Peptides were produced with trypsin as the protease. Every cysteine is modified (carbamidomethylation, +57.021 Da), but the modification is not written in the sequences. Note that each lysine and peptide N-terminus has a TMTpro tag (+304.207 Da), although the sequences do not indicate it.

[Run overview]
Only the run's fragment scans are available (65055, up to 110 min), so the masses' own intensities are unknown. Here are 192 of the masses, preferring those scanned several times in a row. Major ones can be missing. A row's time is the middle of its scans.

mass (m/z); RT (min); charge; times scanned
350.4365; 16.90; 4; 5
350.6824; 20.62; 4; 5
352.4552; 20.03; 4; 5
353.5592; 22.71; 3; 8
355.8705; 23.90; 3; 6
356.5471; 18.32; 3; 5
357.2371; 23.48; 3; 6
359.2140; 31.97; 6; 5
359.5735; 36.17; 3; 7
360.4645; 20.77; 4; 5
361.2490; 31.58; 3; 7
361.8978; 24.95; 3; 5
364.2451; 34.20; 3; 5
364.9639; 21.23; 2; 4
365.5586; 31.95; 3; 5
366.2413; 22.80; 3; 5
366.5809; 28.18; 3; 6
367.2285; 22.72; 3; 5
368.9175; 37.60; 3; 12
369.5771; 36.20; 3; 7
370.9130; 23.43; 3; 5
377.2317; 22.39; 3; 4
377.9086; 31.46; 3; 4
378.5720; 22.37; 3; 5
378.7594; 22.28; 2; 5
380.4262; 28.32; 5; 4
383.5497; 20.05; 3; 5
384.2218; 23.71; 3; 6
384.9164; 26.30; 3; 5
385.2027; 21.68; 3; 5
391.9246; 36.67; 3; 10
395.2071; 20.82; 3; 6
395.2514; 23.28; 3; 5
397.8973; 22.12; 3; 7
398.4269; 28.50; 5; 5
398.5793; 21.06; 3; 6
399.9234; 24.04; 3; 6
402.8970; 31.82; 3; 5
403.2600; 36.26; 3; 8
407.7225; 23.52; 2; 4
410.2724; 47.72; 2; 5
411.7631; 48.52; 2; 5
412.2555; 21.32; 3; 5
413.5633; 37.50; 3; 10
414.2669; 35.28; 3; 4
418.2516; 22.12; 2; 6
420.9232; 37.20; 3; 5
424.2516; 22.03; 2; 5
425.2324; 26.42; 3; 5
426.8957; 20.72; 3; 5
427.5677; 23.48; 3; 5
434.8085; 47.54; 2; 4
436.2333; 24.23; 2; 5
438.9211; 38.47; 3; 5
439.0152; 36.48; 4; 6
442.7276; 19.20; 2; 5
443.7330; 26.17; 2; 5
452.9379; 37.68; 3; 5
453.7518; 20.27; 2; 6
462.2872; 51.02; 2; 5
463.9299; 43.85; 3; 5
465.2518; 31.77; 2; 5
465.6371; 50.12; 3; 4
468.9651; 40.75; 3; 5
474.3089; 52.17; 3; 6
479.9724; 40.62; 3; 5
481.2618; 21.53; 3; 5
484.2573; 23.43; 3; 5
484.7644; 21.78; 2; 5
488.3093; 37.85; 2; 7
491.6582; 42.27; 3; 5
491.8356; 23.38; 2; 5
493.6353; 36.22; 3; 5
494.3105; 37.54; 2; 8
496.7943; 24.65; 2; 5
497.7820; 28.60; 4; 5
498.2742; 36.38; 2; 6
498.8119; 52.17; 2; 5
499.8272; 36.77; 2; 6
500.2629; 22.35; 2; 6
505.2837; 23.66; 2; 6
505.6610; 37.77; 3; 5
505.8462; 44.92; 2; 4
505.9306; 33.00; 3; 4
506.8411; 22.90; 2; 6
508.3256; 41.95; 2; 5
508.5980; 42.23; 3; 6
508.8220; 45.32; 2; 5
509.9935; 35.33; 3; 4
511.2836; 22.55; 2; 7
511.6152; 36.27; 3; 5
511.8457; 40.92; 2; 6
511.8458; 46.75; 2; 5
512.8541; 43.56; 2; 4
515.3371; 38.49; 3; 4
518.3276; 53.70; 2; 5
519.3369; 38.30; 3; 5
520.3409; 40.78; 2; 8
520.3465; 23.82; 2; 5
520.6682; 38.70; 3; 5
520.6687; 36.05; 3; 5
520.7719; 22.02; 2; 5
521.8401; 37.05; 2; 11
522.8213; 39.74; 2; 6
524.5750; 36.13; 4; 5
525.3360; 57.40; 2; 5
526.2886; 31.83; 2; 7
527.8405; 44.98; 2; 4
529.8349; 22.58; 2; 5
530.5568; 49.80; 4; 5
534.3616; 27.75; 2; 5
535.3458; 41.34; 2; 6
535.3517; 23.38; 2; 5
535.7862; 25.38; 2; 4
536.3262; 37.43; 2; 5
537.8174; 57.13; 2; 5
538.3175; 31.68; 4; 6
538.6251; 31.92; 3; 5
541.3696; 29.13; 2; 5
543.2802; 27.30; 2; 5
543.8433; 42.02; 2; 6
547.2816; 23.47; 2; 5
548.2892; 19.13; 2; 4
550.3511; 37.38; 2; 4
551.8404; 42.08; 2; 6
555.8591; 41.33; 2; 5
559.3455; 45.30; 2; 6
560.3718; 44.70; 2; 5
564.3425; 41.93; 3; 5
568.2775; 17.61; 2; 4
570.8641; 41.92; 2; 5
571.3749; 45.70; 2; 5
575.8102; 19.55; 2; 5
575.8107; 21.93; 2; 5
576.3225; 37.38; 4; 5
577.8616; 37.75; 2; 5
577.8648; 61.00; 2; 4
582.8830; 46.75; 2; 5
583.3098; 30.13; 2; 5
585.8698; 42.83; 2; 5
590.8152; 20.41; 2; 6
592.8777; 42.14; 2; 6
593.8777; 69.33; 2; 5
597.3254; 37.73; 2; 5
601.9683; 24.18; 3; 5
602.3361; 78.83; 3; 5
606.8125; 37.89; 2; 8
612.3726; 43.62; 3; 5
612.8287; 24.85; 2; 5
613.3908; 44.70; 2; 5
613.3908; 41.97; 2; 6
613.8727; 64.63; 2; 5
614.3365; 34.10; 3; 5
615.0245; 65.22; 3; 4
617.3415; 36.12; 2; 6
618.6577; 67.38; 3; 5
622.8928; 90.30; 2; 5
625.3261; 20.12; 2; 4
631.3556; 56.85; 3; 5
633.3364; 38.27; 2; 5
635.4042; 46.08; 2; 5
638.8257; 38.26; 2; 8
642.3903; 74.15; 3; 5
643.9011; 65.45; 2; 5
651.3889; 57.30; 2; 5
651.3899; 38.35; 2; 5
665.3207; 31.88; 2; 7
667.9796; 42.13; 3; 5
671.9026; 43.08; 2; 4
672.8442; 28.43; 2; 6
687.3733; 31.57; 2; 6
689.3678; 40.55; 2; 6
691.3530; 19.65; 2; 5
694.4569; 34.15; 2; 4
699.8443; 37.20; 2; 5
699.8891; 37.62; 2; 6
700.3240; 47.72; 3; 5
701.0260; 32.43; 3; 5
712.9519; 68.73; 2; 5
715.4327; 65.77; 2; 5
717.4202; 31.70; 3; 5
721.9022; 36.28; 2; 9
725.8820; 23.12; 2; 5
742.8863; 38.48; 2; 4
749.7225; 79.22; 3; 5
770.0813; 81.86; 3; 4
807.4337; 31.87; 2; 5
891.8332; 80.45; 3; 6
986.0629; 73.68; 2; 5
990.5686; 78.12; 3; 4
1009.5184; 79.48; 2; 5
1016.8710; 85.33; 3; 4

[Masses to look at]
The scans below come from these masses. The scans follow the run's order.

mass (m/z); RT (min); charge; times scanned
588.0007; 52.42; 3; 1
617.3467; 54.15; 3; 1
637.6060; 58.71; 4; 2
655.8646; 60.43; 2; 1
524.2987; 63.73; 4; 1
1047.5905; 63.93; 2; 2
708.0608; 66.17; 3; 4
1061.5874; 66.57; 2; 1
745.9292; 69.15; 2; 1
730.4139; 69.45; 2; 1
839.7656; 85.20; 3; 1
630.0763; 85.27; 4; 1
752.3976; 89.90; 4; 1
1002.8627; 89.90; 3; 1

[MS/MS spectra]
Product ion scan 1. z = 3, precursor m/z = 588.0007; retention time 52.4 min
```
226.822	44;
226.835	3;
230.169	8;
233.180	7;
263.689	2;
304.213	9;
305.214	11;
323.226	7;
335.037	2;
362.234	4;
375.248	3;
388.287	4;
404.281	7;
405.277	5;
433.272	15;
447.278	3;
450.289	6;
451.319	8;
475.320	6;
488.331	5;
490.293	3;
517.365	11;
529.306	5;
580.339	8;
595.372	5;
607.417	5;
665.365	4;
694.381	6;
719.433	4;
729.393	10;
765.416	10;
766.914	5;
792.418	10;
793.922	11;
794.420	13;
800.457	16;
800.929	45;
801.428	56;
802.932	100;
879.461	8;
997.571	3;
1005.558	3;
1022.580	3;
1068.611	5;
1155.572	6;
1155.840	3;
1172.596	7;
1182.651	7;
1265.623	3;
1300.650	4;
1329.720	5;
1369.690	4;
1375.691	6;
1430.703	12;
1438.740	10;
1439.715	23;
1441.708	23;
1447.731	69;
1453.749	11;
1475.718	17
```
Peptide: QFNANFEKR
Assignment confidence: 90%
Competing matches: none
Interpreted peaks: 304.213 is y_2^2; 305.214 is cleaved tag; 405.277 is a_1; 433.272 is b_1; 580.339 is b_2; 607.417 is y_2; 665.365 is y_8^2; 694.381 is b_3; 719.433 is y_3-NH3; 765.416 is b_4; 879.461 is b_5; 997.571 is y_5; 1068.611 is y_6; 1155.572 is b_7; 1182.651 is y_7; 1329.720 is y_8

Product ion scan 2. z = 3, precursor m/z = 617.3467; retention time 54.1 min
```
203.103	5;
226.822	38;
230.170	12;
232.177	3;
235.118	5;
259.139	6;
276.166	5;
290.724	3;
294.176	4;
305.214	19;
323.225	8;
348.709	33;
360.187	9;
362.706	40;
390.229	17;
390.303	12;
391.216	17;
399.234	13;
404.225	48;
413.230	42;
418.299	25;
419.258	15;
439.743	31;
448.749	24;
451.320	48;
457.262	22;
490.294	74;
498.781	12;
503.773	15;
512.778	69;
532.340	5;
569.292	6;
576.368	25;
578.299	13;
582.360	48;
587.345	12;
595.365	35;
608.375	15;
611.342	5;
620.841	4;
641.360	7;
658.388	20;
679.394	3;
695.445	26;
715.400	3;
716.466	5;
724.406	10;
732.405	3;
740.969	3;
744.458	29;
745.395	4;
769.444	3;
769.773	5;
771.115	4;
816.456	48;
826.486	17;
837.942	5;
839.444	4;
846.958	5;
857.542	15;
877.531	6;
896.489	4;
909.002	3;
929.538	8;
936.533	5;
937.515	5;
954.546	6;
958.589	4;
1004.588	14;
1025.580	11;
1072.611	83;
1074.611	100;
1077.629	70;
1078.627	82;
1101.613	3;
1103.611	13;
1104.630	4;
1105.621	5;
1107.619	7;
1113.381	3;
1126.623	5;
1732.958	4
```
Peptide: NAPHTAQMLMK
Assignment confidence: 99%
Competing matches: none
Interpreted peaks: 305.214 is cleaved tag; 362.706 is b_4^2; 404.225 is b_5-H2O^2; 413.230 is b_5^2; 419.258 is b_1; 439.743 is b_6-H2O^2; 448.749 is b_6^2; 451.320 is y_1; 490.294 is b_2; 503.773 is b_7-H2O^2; 512.778 is b_7^2; 569.292 is b_8-H2O^2; 578.299 is b_8^2; 582.360 is y_2; 587.345 is b_3; 611.342 is p-H2O^3; 695.445 is y_3; 724.406 is b_4; 826.486 is y_4; 896.489 is b_6; 937.515 is y_5-NH3; 954.546 is y_5; 1025.580 is y_6; 1126.623 is y_7

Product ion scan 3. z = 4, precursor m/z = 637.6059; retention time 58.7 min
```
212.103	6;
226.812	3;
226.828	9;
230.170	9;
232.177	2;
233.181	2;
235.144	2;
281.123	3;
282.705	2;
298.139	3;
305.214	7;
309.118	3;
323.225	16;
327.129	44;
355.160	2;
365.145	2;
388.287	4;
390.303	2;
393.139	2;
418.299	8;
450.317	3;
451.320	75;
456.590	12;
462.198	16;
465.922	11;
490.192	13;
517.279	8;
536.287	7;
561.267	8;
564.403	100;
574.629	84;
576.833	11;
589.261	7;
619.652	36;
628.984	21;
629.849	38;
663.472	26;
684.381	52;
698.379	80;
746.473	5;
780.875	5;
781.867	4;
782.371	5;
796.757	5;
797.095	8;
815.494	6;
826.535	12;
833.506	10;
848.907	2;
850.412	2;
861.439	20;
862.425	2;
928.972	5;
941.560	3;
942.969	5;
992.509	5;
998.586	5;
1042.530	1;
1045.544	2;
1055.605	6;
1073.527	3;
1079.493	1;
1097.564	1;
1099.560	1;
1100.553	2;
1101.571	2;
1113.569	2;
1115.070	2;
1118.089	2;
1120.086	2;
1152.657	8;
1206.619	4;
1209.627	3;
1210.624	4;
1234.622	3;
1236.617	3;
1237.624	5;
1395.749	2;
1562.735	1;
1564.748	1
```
Peptide: unknown

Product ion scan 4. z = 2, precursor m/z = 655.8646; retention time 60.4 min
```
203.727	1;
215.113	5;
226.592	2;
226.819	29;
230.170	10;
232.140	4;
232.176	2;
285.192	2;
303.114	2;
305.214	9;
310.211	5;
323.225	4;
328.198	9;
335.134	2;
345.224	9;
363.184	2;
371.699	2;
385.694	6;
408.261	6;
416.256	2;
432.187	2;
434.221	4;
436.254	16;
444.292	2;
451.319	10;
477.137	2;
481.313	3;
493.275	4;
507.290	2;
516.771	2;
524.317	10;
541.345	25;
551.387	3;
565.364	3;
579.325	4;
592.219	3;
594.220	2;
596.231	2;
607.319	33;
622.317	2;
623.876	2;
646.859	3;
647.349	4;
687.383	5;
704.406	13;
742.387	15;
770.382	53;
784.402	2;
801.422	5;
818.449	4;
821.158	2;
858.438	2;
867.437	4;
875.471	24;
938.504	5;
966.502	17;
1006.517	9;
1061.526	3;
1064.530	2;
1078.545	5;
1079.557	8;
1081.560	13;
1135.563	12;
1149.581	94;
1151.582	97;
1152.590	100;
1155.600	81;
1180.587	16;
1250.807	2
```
Peptide: MGNYPVLGR
Assignment confidence: 99%
Competing matches: none
Interpreted peaks: 215.113 is y_2-NH3; 232.140 is y_2; 305.214 is cleaved tag; 310.211 is int. PVL; 328.198 is y_3-NH3; 335.134 is int. GNY; 345.224 is y_3; 408.261 is a_1; 432.187 is int. GNYP; 436.254 is b_1; 444.292 is y_4; 493.275 is b_2; 524.317 is y_5-NH3; 541.345 is y_5; 579.325 is a_3; 607.319 is b_3; 646.859 is p-H2O^2; 647.349 is p-NH3^2; 687.383 is y_6-NH3; 704.406 is y_6; 742.387 is a_4; 770.382 is b_4; 801.422 is y_7-NH3; 818.449 is y_7; 858.438 is y_8-NH3; 867.437 is b_5; 875.471 is y_8; 938.504 is a_6; 966.502 is b_6

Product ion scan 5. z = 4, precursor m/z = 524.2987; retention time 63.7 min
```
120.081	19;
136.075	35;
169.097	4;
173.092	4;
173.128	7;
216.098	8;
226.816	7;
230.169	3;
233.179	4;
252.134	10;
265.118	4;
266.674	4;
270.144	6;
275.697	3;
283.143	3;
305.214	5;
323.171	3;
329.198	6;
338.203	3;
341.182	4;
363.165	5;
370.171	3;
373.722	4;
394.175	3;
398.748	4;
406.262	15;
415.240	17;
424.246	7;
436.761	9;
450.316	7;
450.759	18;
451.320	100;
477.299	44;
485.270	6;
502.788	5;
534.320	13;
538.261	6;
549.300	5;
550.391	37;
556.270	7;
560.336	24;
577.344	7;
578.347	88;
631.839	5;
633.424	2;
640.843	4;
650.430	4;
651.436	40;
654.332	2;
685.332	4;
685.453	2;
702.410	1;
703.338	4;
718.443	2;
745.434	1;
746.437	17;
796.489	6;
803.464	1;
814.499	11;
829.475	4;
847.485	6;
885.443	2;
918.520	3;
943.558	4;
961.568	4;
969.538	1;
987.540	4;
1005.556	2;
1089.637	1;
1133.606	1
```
Peptide: TATPATASQFYTVK
Assignment confidence: 99%
Competing matches: none
Interpreted peaks: 120.081 is immonium F; 136.075 is immonium Y; 169.097 is int. PA; 173.092 is int. AT; 216.098 is int. SQ; 252.134 is int. ATP-H2O; 265.118 is int. YT; 270.144 is int. ATP; 275.697 is y_2^2; 305.214 is cleaved tag; 341.182 is int. ATPA; 363.165 is int. SQF; 398.748 is y_4-H2O^2; 406.262 is b_1; 451.320 is y_1; 477.299 is b_2; 550.391 is y_2; 556.270 is int. PATASQ; 560.336 is b_3-H2O; 578.347 is b_3; 633.424 is y_3-H2O; 651.436 is y_3; 718.443 is a_5; 746.437 is b_5; 796.489 is y_4-H2O; 814.499 is y_4; 829.475 is b_6-H2O; 847.485 is b_6; 918.520 is b_7; 943.558 is y_5-H2O; 961.568 is y_5; 987.540 is b_8-H2O; 1005.556 is b_8; 1133.606 is b_9

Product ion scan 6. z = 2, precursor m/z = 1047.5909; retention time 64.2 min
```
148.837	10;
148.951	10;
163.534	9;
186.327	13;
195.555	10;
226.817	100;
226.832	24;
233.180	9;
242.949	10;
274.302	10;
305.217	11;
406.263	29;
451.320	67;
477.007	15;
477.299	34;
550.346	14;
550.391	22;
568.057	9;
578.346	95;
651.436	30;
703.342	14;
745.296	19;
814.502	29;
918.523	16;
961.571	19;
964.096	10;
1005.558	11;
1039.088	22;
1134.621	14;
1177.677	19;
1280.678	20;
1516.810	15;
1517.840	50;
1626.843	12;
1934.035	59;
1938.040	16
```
The same neutral mass as scan 5, in a different charge state and at about the same time. Recurring here: that scan's b_3, b_7, b_8, y_1, y_2, y_3, y_4 and y_5.
Peptide: TATPATASQFYTVK
Assignment confidence: 99%
Competing matches: none
Interpreted peaks: 305.217 is cleaved tag; 406.263 is b_1; 451.320 is y_1; 477.299 is b_2; 550.346 is a_3; 550.391 is y_2; 578.346 is b_3; 651.436 is y_3; 814.502 is y_4; 918.523 is b_7; 961.571 is y_5; 1005.558 is b_8; 1039.088 is p-NH3^2; 1280.678 is b_10; 1626.843 is b_13-NH3

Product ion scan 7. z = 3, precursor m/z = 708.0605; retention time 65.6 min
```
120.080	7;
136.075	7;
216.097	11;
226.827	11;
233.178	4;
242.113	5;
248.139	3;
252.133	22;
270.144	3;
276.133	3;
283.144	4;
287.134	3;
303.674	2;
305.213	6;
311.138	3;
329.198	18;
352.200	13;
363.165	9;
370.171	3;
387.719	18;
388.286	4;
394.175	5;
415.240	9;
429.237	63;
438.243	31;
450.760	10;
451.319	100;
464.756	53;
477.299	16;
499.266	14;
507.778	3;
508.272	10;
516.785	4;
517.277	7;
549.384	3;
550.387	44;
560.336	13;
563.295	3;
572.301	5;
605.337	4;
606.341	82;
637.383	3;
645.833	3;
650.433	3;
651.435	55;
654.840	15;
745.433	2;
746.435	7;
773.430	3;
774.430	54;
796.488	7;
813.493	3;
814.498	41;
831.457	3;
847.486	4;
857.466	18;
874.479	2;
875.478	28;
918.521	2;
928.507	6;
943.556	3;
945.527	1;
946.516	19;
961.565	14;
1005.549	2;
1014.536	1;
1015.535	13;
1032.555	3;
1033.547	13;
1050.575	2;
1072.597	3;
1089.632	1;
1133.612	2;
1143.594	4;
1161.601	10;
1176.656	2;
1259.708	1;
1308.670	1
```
Against scan 6, the neutral mass is about 27.99 Da heavier. Recurring here: scan 6's b_2, y_1, y_2, y_3, y_4 and y_5. Shifted by that mass: scan 6's b_3 to 606.341, b_7 to 946.516, b_8 to 1033.547, b_10 to 1308.670.
Peptide: TAT(fo)PATASQFYTVK
Assignment confidence: 85%
Competing matches: none
Interpreted peaks: 120.080 is immonium F; 136.075 is immonium Y; 216.097 is int. SQ; 248.139 is int. QF-CO; 252.133 is int. PAT-H2O; 270.144 is int. PAT; 276.133 is int. QF; 283.144 is int. FY-CO; 287.134 is int. ASQ; 305.213 is cleaved tag; 311.138 is int. FY; 363.165 is int. SQF; 451.319 is y_1; 477.299 is b_2; 550.387 is y_2; 606.341 is b_3; 651.435 is y_3; 746.435 is a_5; 774.430 is b_5; 796.488 is y_4-H2O; 814.498 is y_4; 847.486 is a_6; 857.466 is b_6-H2O; 875.478 is b_6; 918.521 is a_7; 928.507 is b_7-H2O; 943.556 is y_5-H2O; 946.516 is b_7; 961.565 is y_5; 1005.549 is a_8; 1015.535 is b_8-H2O; 1033.547 is b_8; 1072.597 is y_6-NH3; 1089.632 is y_6; 1133.612 is a_9; 1143.594 is b_9-H2O; 1161.601 is b_9; 1176.656 is y_7; 1308.670 is b_10

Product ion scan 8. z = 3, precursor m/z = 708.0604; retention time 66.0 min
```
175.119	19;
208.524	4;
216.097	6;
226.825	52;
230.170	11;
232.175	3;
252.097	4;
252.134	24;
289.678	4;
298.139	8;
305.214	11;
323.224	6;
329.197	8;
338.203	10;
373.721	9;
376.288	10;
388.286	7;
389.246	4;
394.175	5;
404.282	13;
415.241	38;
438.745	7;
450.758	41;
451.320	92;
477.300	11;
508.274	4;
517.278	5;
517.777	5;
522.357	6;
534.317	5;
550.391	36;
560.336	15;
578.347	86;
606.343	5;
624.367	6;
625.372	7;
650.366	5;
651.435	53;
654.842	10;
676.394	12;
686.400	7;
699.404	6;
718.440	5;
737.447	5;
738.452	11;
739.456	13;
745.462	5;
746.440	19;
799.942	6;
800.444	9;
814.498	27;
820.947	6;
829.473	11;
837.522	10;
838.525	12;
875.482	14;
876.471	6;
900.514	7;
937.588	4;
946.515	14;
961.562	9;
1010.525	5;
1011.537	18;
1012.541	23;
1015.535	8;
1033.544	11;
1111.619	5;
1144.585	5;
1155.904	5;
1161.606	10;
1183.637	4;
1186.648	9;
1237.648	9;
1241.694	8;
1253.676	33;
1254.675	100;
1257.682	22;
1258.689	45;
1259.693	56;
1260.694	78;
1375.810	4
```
Same precursor as scan 7 and at about the same time. A modification may sit on another residue here, which would move the fragments between the two sites. The peaks in common include that scan's b_7, b_8, b_9, y_1, y_2, y_3, y_4 and y_5.
Peptide: TATPAT(fo)ASQFYTVK
Assignment confidence: 75%
Competing matches: TATPATAS(fo)QFYTVK [10%]
Interpreted peaks (first sequence): 298.139 is int. PAT(fo); 305.214 is cleaved tag; 451.320 is y_1; 477.300 is b_2; 550.391 is y_2; 560.336 is b_3-H2O; 578.347 is b_3; 651.435 is y_3; 718.440 is a_5; 746.440 is b_5; 814.498 is y_4; 875.482 is b_6; 946.515 is b_7; 961.562 is y_5; 1015.535 is b_8-H2O; 1033.544 is b_8; 1144.585 is b_9-NH3; 1161.606 is b_9

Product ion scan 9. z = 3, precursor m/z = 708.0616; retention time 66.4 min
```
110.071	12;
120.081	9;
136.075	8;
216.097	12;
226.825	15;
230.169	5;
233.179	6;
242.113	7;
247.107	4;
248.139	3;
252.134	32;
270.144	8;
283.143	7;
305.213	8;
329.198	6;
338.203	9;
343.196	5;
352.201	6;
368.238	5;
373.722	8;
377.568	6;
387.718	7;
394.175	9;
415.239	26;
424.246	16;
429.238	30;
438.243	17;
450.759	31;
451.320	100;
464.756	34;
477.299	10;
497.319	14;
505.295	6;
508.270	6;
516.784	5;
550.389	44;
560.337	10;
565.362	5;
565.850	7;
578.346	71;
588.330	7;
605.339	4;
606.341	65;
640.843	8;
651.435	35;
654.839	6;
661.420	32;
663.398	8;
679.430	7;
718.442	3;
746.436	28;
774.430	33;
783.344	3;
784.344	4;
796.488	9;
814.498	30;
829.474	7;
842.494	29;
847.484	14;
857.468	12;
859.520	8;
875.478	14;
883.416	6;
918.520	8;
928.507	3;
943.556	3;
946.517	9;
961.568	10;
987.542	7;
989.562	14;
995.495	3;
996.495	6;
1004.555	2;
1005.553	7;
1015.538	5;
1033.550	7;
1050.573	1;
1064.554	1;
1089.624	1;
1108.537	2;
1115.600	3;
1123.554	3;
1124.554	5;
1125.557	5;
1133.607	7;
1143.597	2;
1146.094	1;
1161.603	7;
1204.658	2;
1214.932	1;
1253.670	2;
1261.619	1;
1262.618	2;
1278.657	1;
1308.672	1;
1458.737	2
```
Peptide: TAT(fo)PATASQFYTVK
Assignment confidence: 25%
Competing matches: T(fo)ATPATASQFYTVK [25%]; TATPAT(fo)ASQFYTVK [25%]; TATPATAS(fo)QFYTVK [15%]
Interpreted peaks (first sequence): 120.081 is immonium F; 136.075 is immonium Y; 216.097 is int. SQ; 252.134 is int. PAT-H2O; 270.144 is int. PAT; 305.213 is cleaved tag; 451.320 is y_1; 477.299 is b_2; 550.389 is y_2; 578.346 is a_3; 588.330 is b_3-H2O; 606.341 is b_3; 651.435 is y_3; 746.436 is a_5; 774.430 is b_5; 796.488 is y_4-H2O; 814.498 is y_4; 847.484 is a_6; 857.468 is b_6-H2O; 875.478 is b_6; 918.520 is a_7; 928.507 is b_7-H2O; 943.556 is y_5-H2O; 946.517 is b_7; 961.568 is y_5; 1005.553 is a_8; 1015.538 is b_8-H2O; 1033.550 is b_8; 1089.624 is y_6; 1133.607 is a_9; 1143.597 is b_9-H2O; 1161.603 is b_9; 1308.672 is b_10

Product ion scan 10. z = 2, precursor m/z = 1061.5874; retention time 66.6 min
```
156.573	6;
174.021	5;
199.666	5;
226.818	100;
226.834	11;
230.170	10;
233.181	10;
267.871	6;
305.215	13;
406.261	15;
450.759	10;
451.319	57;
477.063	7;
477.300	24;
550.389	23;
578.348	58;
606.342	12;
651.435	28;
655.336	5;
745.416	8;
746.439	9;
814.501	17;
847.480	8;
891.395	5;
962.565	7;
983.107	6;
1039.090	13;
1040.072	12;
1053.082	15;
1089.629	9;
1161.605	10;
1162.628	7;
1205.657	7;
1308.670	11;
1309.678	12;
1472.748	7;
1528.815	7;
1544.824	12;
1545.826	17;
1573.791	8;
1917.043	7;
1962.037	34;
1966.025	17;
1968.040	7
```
Same neutral mass as scan 7, at another charge. A modification may sit on another residue here, which would move the fragments between the two sites. Recurring here: scan 7's b_2, b_9, b_10, y_1, y_2, y_3, y_4 and y_6.
Peptide: TATPATAS(fo)QFYTVK
Assignment confidence: 85%
Competing matches: none
Interpreted peaks: 305.215 is cleaved tag; 406.261 is b_1; 451.319 is y_1; 477.300 is b_2; 550.389 is y_2; 578.348 is b_3; 651.435 is y_3; 746.439 is b_5; 814.501 is y_4; 847.480 is b_6; 1053.082 is p-NH3^2; 1089.629 is y_6; 1161.605 is b_9; 1308.670 is b_10; 1309.678 is b_10 M+1; 1544.824 is y_11; 1545.826 is y_11 M+1

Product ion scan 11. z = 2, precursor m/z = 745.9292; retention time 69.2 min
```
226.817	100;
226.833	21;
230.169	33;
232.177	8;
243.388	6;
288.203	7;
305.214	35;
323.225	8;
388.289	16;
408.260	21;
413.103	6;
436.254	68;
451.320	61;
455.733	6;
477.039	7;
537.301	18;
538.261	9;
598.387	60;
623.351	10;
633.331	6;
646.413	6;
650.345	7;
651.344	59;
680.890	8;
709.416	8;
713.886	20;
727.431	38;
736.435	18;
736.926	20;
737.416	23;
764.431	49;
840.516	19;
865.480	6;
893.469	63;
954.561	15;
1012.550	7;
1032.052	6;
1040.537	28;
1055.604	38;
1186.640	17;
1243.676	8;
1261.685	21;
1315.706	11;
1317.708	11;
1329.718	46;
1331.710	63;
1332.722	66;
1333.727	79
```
Peptide: MTNLEFK
Assignment confidence: 99%
Competing matches: none
Interpreted peaks: 305.214 is cleaved tag; 408.260 is a_1; 436.254 is b_1; 451.320 is y_1; 537.301 is b_2; 598.387 is y_2; 623.351 is a_3; 633.331 is b_3-H2O; 651.344 is b_3; 709.416 is y_3-H2O; 727.431 is y_3; 736.435 is a_4; 736.926 is p-H2O^2; 737.416 is p-NH3^2; 764.431 is b_4; 840.516 is y_4; 865.480 is a_5; 893.469 is b_5; 954.561 is y_5; 1012.550 is a_6; 1040.537 is b_6; 1055.604 is y_6

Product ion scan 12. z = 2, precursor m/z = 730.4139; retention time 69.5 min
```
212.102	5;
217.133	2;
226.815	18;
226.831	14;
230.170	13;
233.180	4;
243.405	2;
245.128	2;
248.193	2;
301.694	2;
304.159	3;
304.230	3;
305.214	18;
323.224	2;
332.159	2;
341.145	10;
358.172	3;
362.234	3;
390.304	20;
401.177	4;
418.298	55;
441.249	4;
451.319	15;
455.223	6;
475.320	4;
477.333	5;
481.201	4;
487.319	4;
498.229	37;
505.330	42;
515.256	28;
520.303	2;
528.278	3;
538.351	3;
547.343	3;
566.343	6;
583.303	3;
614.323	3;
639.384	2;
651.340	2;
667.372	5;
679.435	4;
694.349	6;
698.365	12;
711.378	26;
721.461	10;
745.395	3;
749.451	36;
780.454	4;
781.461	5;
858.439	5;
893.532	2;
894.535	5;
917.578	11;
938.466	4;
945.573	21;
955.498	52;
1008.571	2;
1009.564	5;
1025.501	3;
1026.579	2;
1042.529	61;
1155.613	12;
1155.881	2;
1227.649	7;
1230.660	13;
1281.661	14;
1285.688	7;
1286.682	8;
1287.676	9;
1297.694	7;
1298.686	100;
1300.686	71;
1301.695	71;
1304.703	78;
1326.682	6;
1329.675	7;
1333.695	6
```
Peptide: LSPFPVPNER
Assignment confidence: 99%
Competing matches: none
Interpreted peaks: 304.159 is y_2; 305.214 is cleaved tag; 332.159 is int. SPF; 341.145 is int. PNE; 390.304 is a_1; 401.177 is y_3-NH3; 418.298 is b_1; 441.249 is int. PFPV; 477.333 is a_2; 487.319 is b_2-H2O; 498.229 is y_4-NH3; 505.330 is b_2; 515.256 is y_4; 614.323 is y_5; 694.349 is y_6-NH3; 711.378 is y_6; 749.451 is b_4; 858.439 is y_7; 917.578 is a_6; 938.466 is y_8-NH3; 945.573 is b_6; 955.498 is y_8; 1025.501 is y_9-NH3; 1042.529 is y_9
Apparently also in the isolation window: GASFIIDK/2 at m/z 729.94, with 451.319 is y_1; 520.303 is b_3; 566.343 is y_2; 667.372 is b_4; 780.454 is b_5; 1008.571 is b_7

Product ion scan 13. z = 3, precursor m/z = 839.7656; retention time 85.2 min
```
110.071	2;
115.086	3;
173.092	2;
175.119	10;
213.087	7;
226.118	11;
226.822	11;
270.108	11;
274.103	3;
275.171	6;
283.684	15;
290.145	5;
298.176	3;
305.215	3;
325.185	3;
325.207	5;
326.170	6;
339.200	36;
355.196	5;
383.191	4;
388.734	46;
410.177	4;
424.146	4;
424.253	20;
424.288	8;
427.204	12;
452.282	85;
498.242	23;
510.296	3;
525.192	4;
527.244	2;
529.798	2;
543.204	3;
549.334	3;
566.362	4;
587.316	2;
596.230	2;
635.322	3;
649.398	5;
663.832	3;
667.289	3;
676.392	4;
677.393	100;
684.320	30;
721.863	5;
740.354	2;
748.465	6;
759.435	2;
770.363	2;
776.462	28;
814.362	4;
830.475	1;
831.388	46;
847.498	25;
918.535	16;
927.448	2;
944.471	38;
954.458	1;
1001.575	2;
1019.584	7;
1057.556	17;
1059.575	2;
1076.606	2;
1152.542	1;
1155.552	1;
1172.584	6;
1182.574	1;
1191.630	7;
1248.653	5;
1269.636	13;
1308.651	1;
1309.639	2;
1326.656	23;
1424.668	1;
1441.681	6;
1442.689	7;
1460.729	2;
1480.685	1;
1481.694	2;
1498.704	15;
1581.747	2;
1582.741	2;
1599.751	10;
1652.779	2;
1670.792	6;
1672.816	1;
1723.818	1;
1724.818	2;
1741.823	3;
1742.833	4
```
Peptide: FPQVAATGDGPDIIFWAHDR
Assignment confidence: 99%
Competing matches: none
Interpreted peaks: 110.071 is immonium H; 173.092 is int. AT; 175.119 is y_1; 213.087 is int. PD; 226.118 is int. PQ; 270.108 is int. DGP; 274.103 is int. TGD; 290.145 is y_2; 305.215 is cleaved tag; 325.185 is int. PQV; 326.170 is int. PDI; 383.191 is int. GPDI; 410.177 is y_3-NH3; 424.288 is a_1; 427.204 is y_3; 452.282 is b_1; 498.242 is y_4; 549.334 is b_2; 635.322 is y_10^2; 649.398 is a_3; 663.832 is y_11^2; 667.289 is y_5-NH3; 677.393 is b_3; 684.320 is y_5; 748.465 is a_4; 759.435 is b_4-NH3; 776.462 is b_4; 814.362 is y_6-NH3; 830.475 is b_5-NH3; 831.388 is y_6; 847.498 is b_5; 918.535 is b_6; 927.448 is y_7-NH3; 944.471 is y_7; 1001.575 is b_7-H2O; 1019.584 is b_7; 1057.556 is y_8; 1059.575 is b_8-NH3; 1076.606 is b_8; 1155.552 is y_9-NH3; 1172.584 is y_9; 1191.630 is b_9; 1248.653 is b_10; 1269.636 is y_10; 1308.651 is y_11-H2O; 1309.639 is y_11-NH3; 1326.656 is y_11; 1424.668 is y_12-NH3; 1441.681 is y_12; 1442.689 is y_12 M+1; 1460.729 is b_12; 1480.685 is y_13-H2O; 1481.694 is y_13-H2O M+1; 1498.704 is y_13; 1581.747 is y_14-H2O; 1582.741 is y_14-H2O M+1; 1599.751 is y_14; 1652.779 is y_15-H2O; 1670.792 is y_15; 1723.818 is y_16-H2O; 1724.818 is y_16-H2O M+1; 1741.823 is y_16; 1742.833 is y_16 M+1

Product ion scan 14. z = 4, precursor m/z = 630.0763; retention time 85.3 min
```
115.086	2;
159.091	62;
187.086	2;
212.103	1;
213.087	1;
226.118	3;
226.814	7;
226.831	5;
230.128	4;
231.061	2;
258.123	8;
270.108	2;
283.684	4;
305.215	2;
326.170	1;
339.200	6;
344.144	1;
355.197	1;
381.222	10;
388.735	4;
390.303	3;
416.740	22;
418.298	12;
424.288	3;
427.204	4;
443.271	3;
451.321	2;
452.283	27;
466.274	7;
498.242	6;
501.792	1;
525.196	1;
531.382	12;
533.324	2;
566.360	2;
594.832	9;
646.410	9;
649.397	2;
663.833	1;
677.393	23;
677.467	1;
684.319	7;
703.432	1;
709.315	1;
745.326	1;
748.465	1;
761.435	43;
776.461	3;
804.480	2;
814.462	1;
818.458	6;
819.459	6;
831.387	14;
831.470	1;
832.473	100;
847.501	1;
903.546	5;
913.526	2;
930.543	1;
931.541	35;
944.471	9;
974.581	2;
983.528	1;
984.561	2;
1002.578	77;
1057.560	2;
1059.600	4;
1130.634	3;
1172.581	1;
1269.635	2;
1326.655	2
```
Same neutral mass as scan 13, in a different charge state and at about the same time. Recurring here: that scan's y_5, y_6, y_7, y_8, y_9, y_10, y_11 and y_11^2.
Peptide: FPQVAATGDGPDIIFWAHDR
Assignment confidence: 99%
Competing matches: none
Interpreted peaks: 159.091 is immonium W; 213.087 is int. PD; 226.118 is int. PQ; 230.128 is int. WA-CO; 258.123 is int. WA; 270.108 is int. DGP; 305.215 is cleaved tag; 326.170 is int. PDI; 424.288 is a_1; 427.204 is y_3; 452.283 is b_1; 498.242 is y_4; 649.397 is a_3; 663.833 is y_11^2; 677.393 is b_3; 684.319 is y_5; 748.465 is a_4; 776.461 is b_4; 831.387 is y_6; 847.501 is b_5; 944.471 is y_7; 1057.560 is y_8; 1172.581 is y_9; 1269.635 is y_10; 1326.655 is y_11

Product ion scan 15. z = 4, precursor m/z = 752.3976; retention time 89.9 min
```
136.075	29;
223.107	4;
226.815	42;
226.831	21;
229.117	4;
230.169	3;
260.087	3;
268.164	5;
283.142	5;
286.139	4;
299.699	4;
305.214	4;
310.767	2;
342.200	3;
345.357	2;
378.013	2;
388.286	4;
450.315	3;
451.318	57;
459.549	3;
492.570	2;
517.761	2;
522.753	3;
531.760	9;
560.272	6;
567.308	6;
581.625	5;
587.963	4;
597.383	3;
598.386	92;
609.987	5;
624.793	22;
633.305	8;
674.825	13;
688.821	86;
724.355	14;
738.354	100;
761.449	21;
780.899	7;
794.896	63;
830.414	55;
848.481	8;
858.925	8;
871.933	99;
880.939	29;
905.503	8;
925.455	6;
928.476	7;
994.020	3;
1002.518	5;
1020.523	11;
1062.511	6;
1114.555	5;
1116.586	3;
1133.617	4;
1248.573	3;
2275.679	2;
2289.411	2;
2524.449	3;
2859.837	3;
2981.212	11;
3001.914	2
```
Peptide: FDEQTHGEQVLATILDGSYFK
Assignment confidence: 99%
Competing matches: none
Interpreted peaks: 136.075 is immonium Y; 229.117 is int. LD; 260.087 is int. DGS; 286.139 is int. LDG; 299.699 is y_2^2; 305.214 is cleaved tag; 342.200 is int. ILD; 451.318 is y_1; 522.753 is b_6-H2O^2; 531.760 is b_6^2; 560.272 is b_7^2; 567.308 is b_2; 598.386 is y_2; 624.793 is b_8^2; 688.821 is b_9^2; 738.354 is b_10^2; 761.449 is y_3; 794.896 is b_11^2; 830.414 is b_12^2; 848.481 is y_4; 871.933 is b_13-H2O^2; 880.939 is b_13^2; 905.503 is y_5; 925.455 is b_5; 928.476 is b_14-H2O^2; 994.020 is b_15^2; 1002.518 is y_6-H2O; 1020.523 is y_6; 1062.511 is b_6; 1114.555 is b_18-H2O^2; 1116.586 is y_7-NH3; 1133.617 is y_7; 1248.573 is b_8

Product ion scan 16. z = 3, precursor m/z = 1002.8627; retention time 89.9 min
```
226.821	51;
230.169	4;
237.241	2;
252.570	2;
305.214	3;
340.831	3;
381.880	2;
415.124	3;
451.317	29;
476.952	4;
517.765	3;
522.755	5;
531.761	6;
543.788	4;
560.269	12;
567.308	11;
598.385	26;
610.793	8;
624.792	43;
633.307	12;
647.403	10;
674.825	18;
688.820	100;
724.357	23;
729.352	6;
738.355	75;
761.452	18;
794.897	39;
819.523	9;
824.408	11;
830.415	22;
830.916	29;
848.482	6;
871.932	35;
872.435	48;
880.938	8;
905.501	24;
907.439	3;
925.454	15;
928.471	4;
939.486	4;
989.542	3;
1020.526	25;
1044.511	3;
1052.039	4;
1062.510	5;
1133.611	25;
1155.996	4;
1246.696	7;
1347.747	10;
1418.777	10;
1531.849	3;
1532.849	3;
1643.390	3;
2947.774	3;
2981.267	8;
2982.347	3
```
Same neutral mass as scan 15, in a different charge state and at about the same time. Shared peaks include that scan's b_13^2, y_1, y_2, y_3, y_4, y_5, y_6 and y_7.
Peptide: FDEQTHGEQVLATILDGSYFK
Assignment confidence: 99%
Competing matches: none
Interpreted peaks: 305.214 is cleaved tag; 451.317 is y_1; 522.755 is b_6-H2O^2; 531.761 is b_6^2; 560.269 is b_7^2; 567.308 is b_2; 598.385 is y_2; 624.792 is b_8^2; 688.820 is b_9^2; 729.352 is b_10-H2O^2; 738.355 is b_10^2; 761.452 is y_3; 794.897 is b_11^2; 824.408 is b_4; 830.415 is b_12^2; 830.916 is b_12^2 M+1; 848.482 is y_4; 871.932 is b_13-H2O^2; 872.435 is b_13-H2O^2 M+1; 880.938 is b_13^2; 905.501 is y_5; 907.439 is b_5-H2O; 925.454 is b_5; 928.471 is b_14-H2O^2; 1020.526 is y_6; 1044.511 is b_6-H2O; 1062.510 is b_6; 1133.611 is y_7; 1246.696 is y_8; 1347.747 is y_9; 1418.777 is y_10; 1531.849 is y_11; 1532.849 is y_11 M+1

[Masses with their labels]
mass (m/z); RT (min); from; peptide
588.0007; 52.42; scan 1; QFNANFEKR
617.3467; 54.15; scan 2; NAPHTAQMLMK
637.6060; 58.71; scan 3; not assigned
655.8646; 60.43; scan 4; MGNYPVLGR
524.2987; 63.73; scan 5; TATPATASQFYTVK
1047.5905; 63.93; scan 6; TATPATASQFYTVK
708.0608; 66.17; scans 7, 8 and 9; TAT(fo)PATASQFYTVK
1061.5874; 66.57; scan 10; TATPATAS(fo)QFYTVK
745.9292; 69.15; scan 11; MTNLEFK
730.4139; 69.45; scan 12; LSPFPVPNER
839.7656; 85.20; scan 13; FPQVAATGDGPDIIFWAHDR
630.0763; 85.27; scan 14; FPQVAATGDGPDIIFWAHDR
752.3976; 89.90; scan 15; FDEQTHGEQVLATILDGSYFK
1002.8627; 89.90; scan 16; FDEQTHGEQVLATILDGSYFK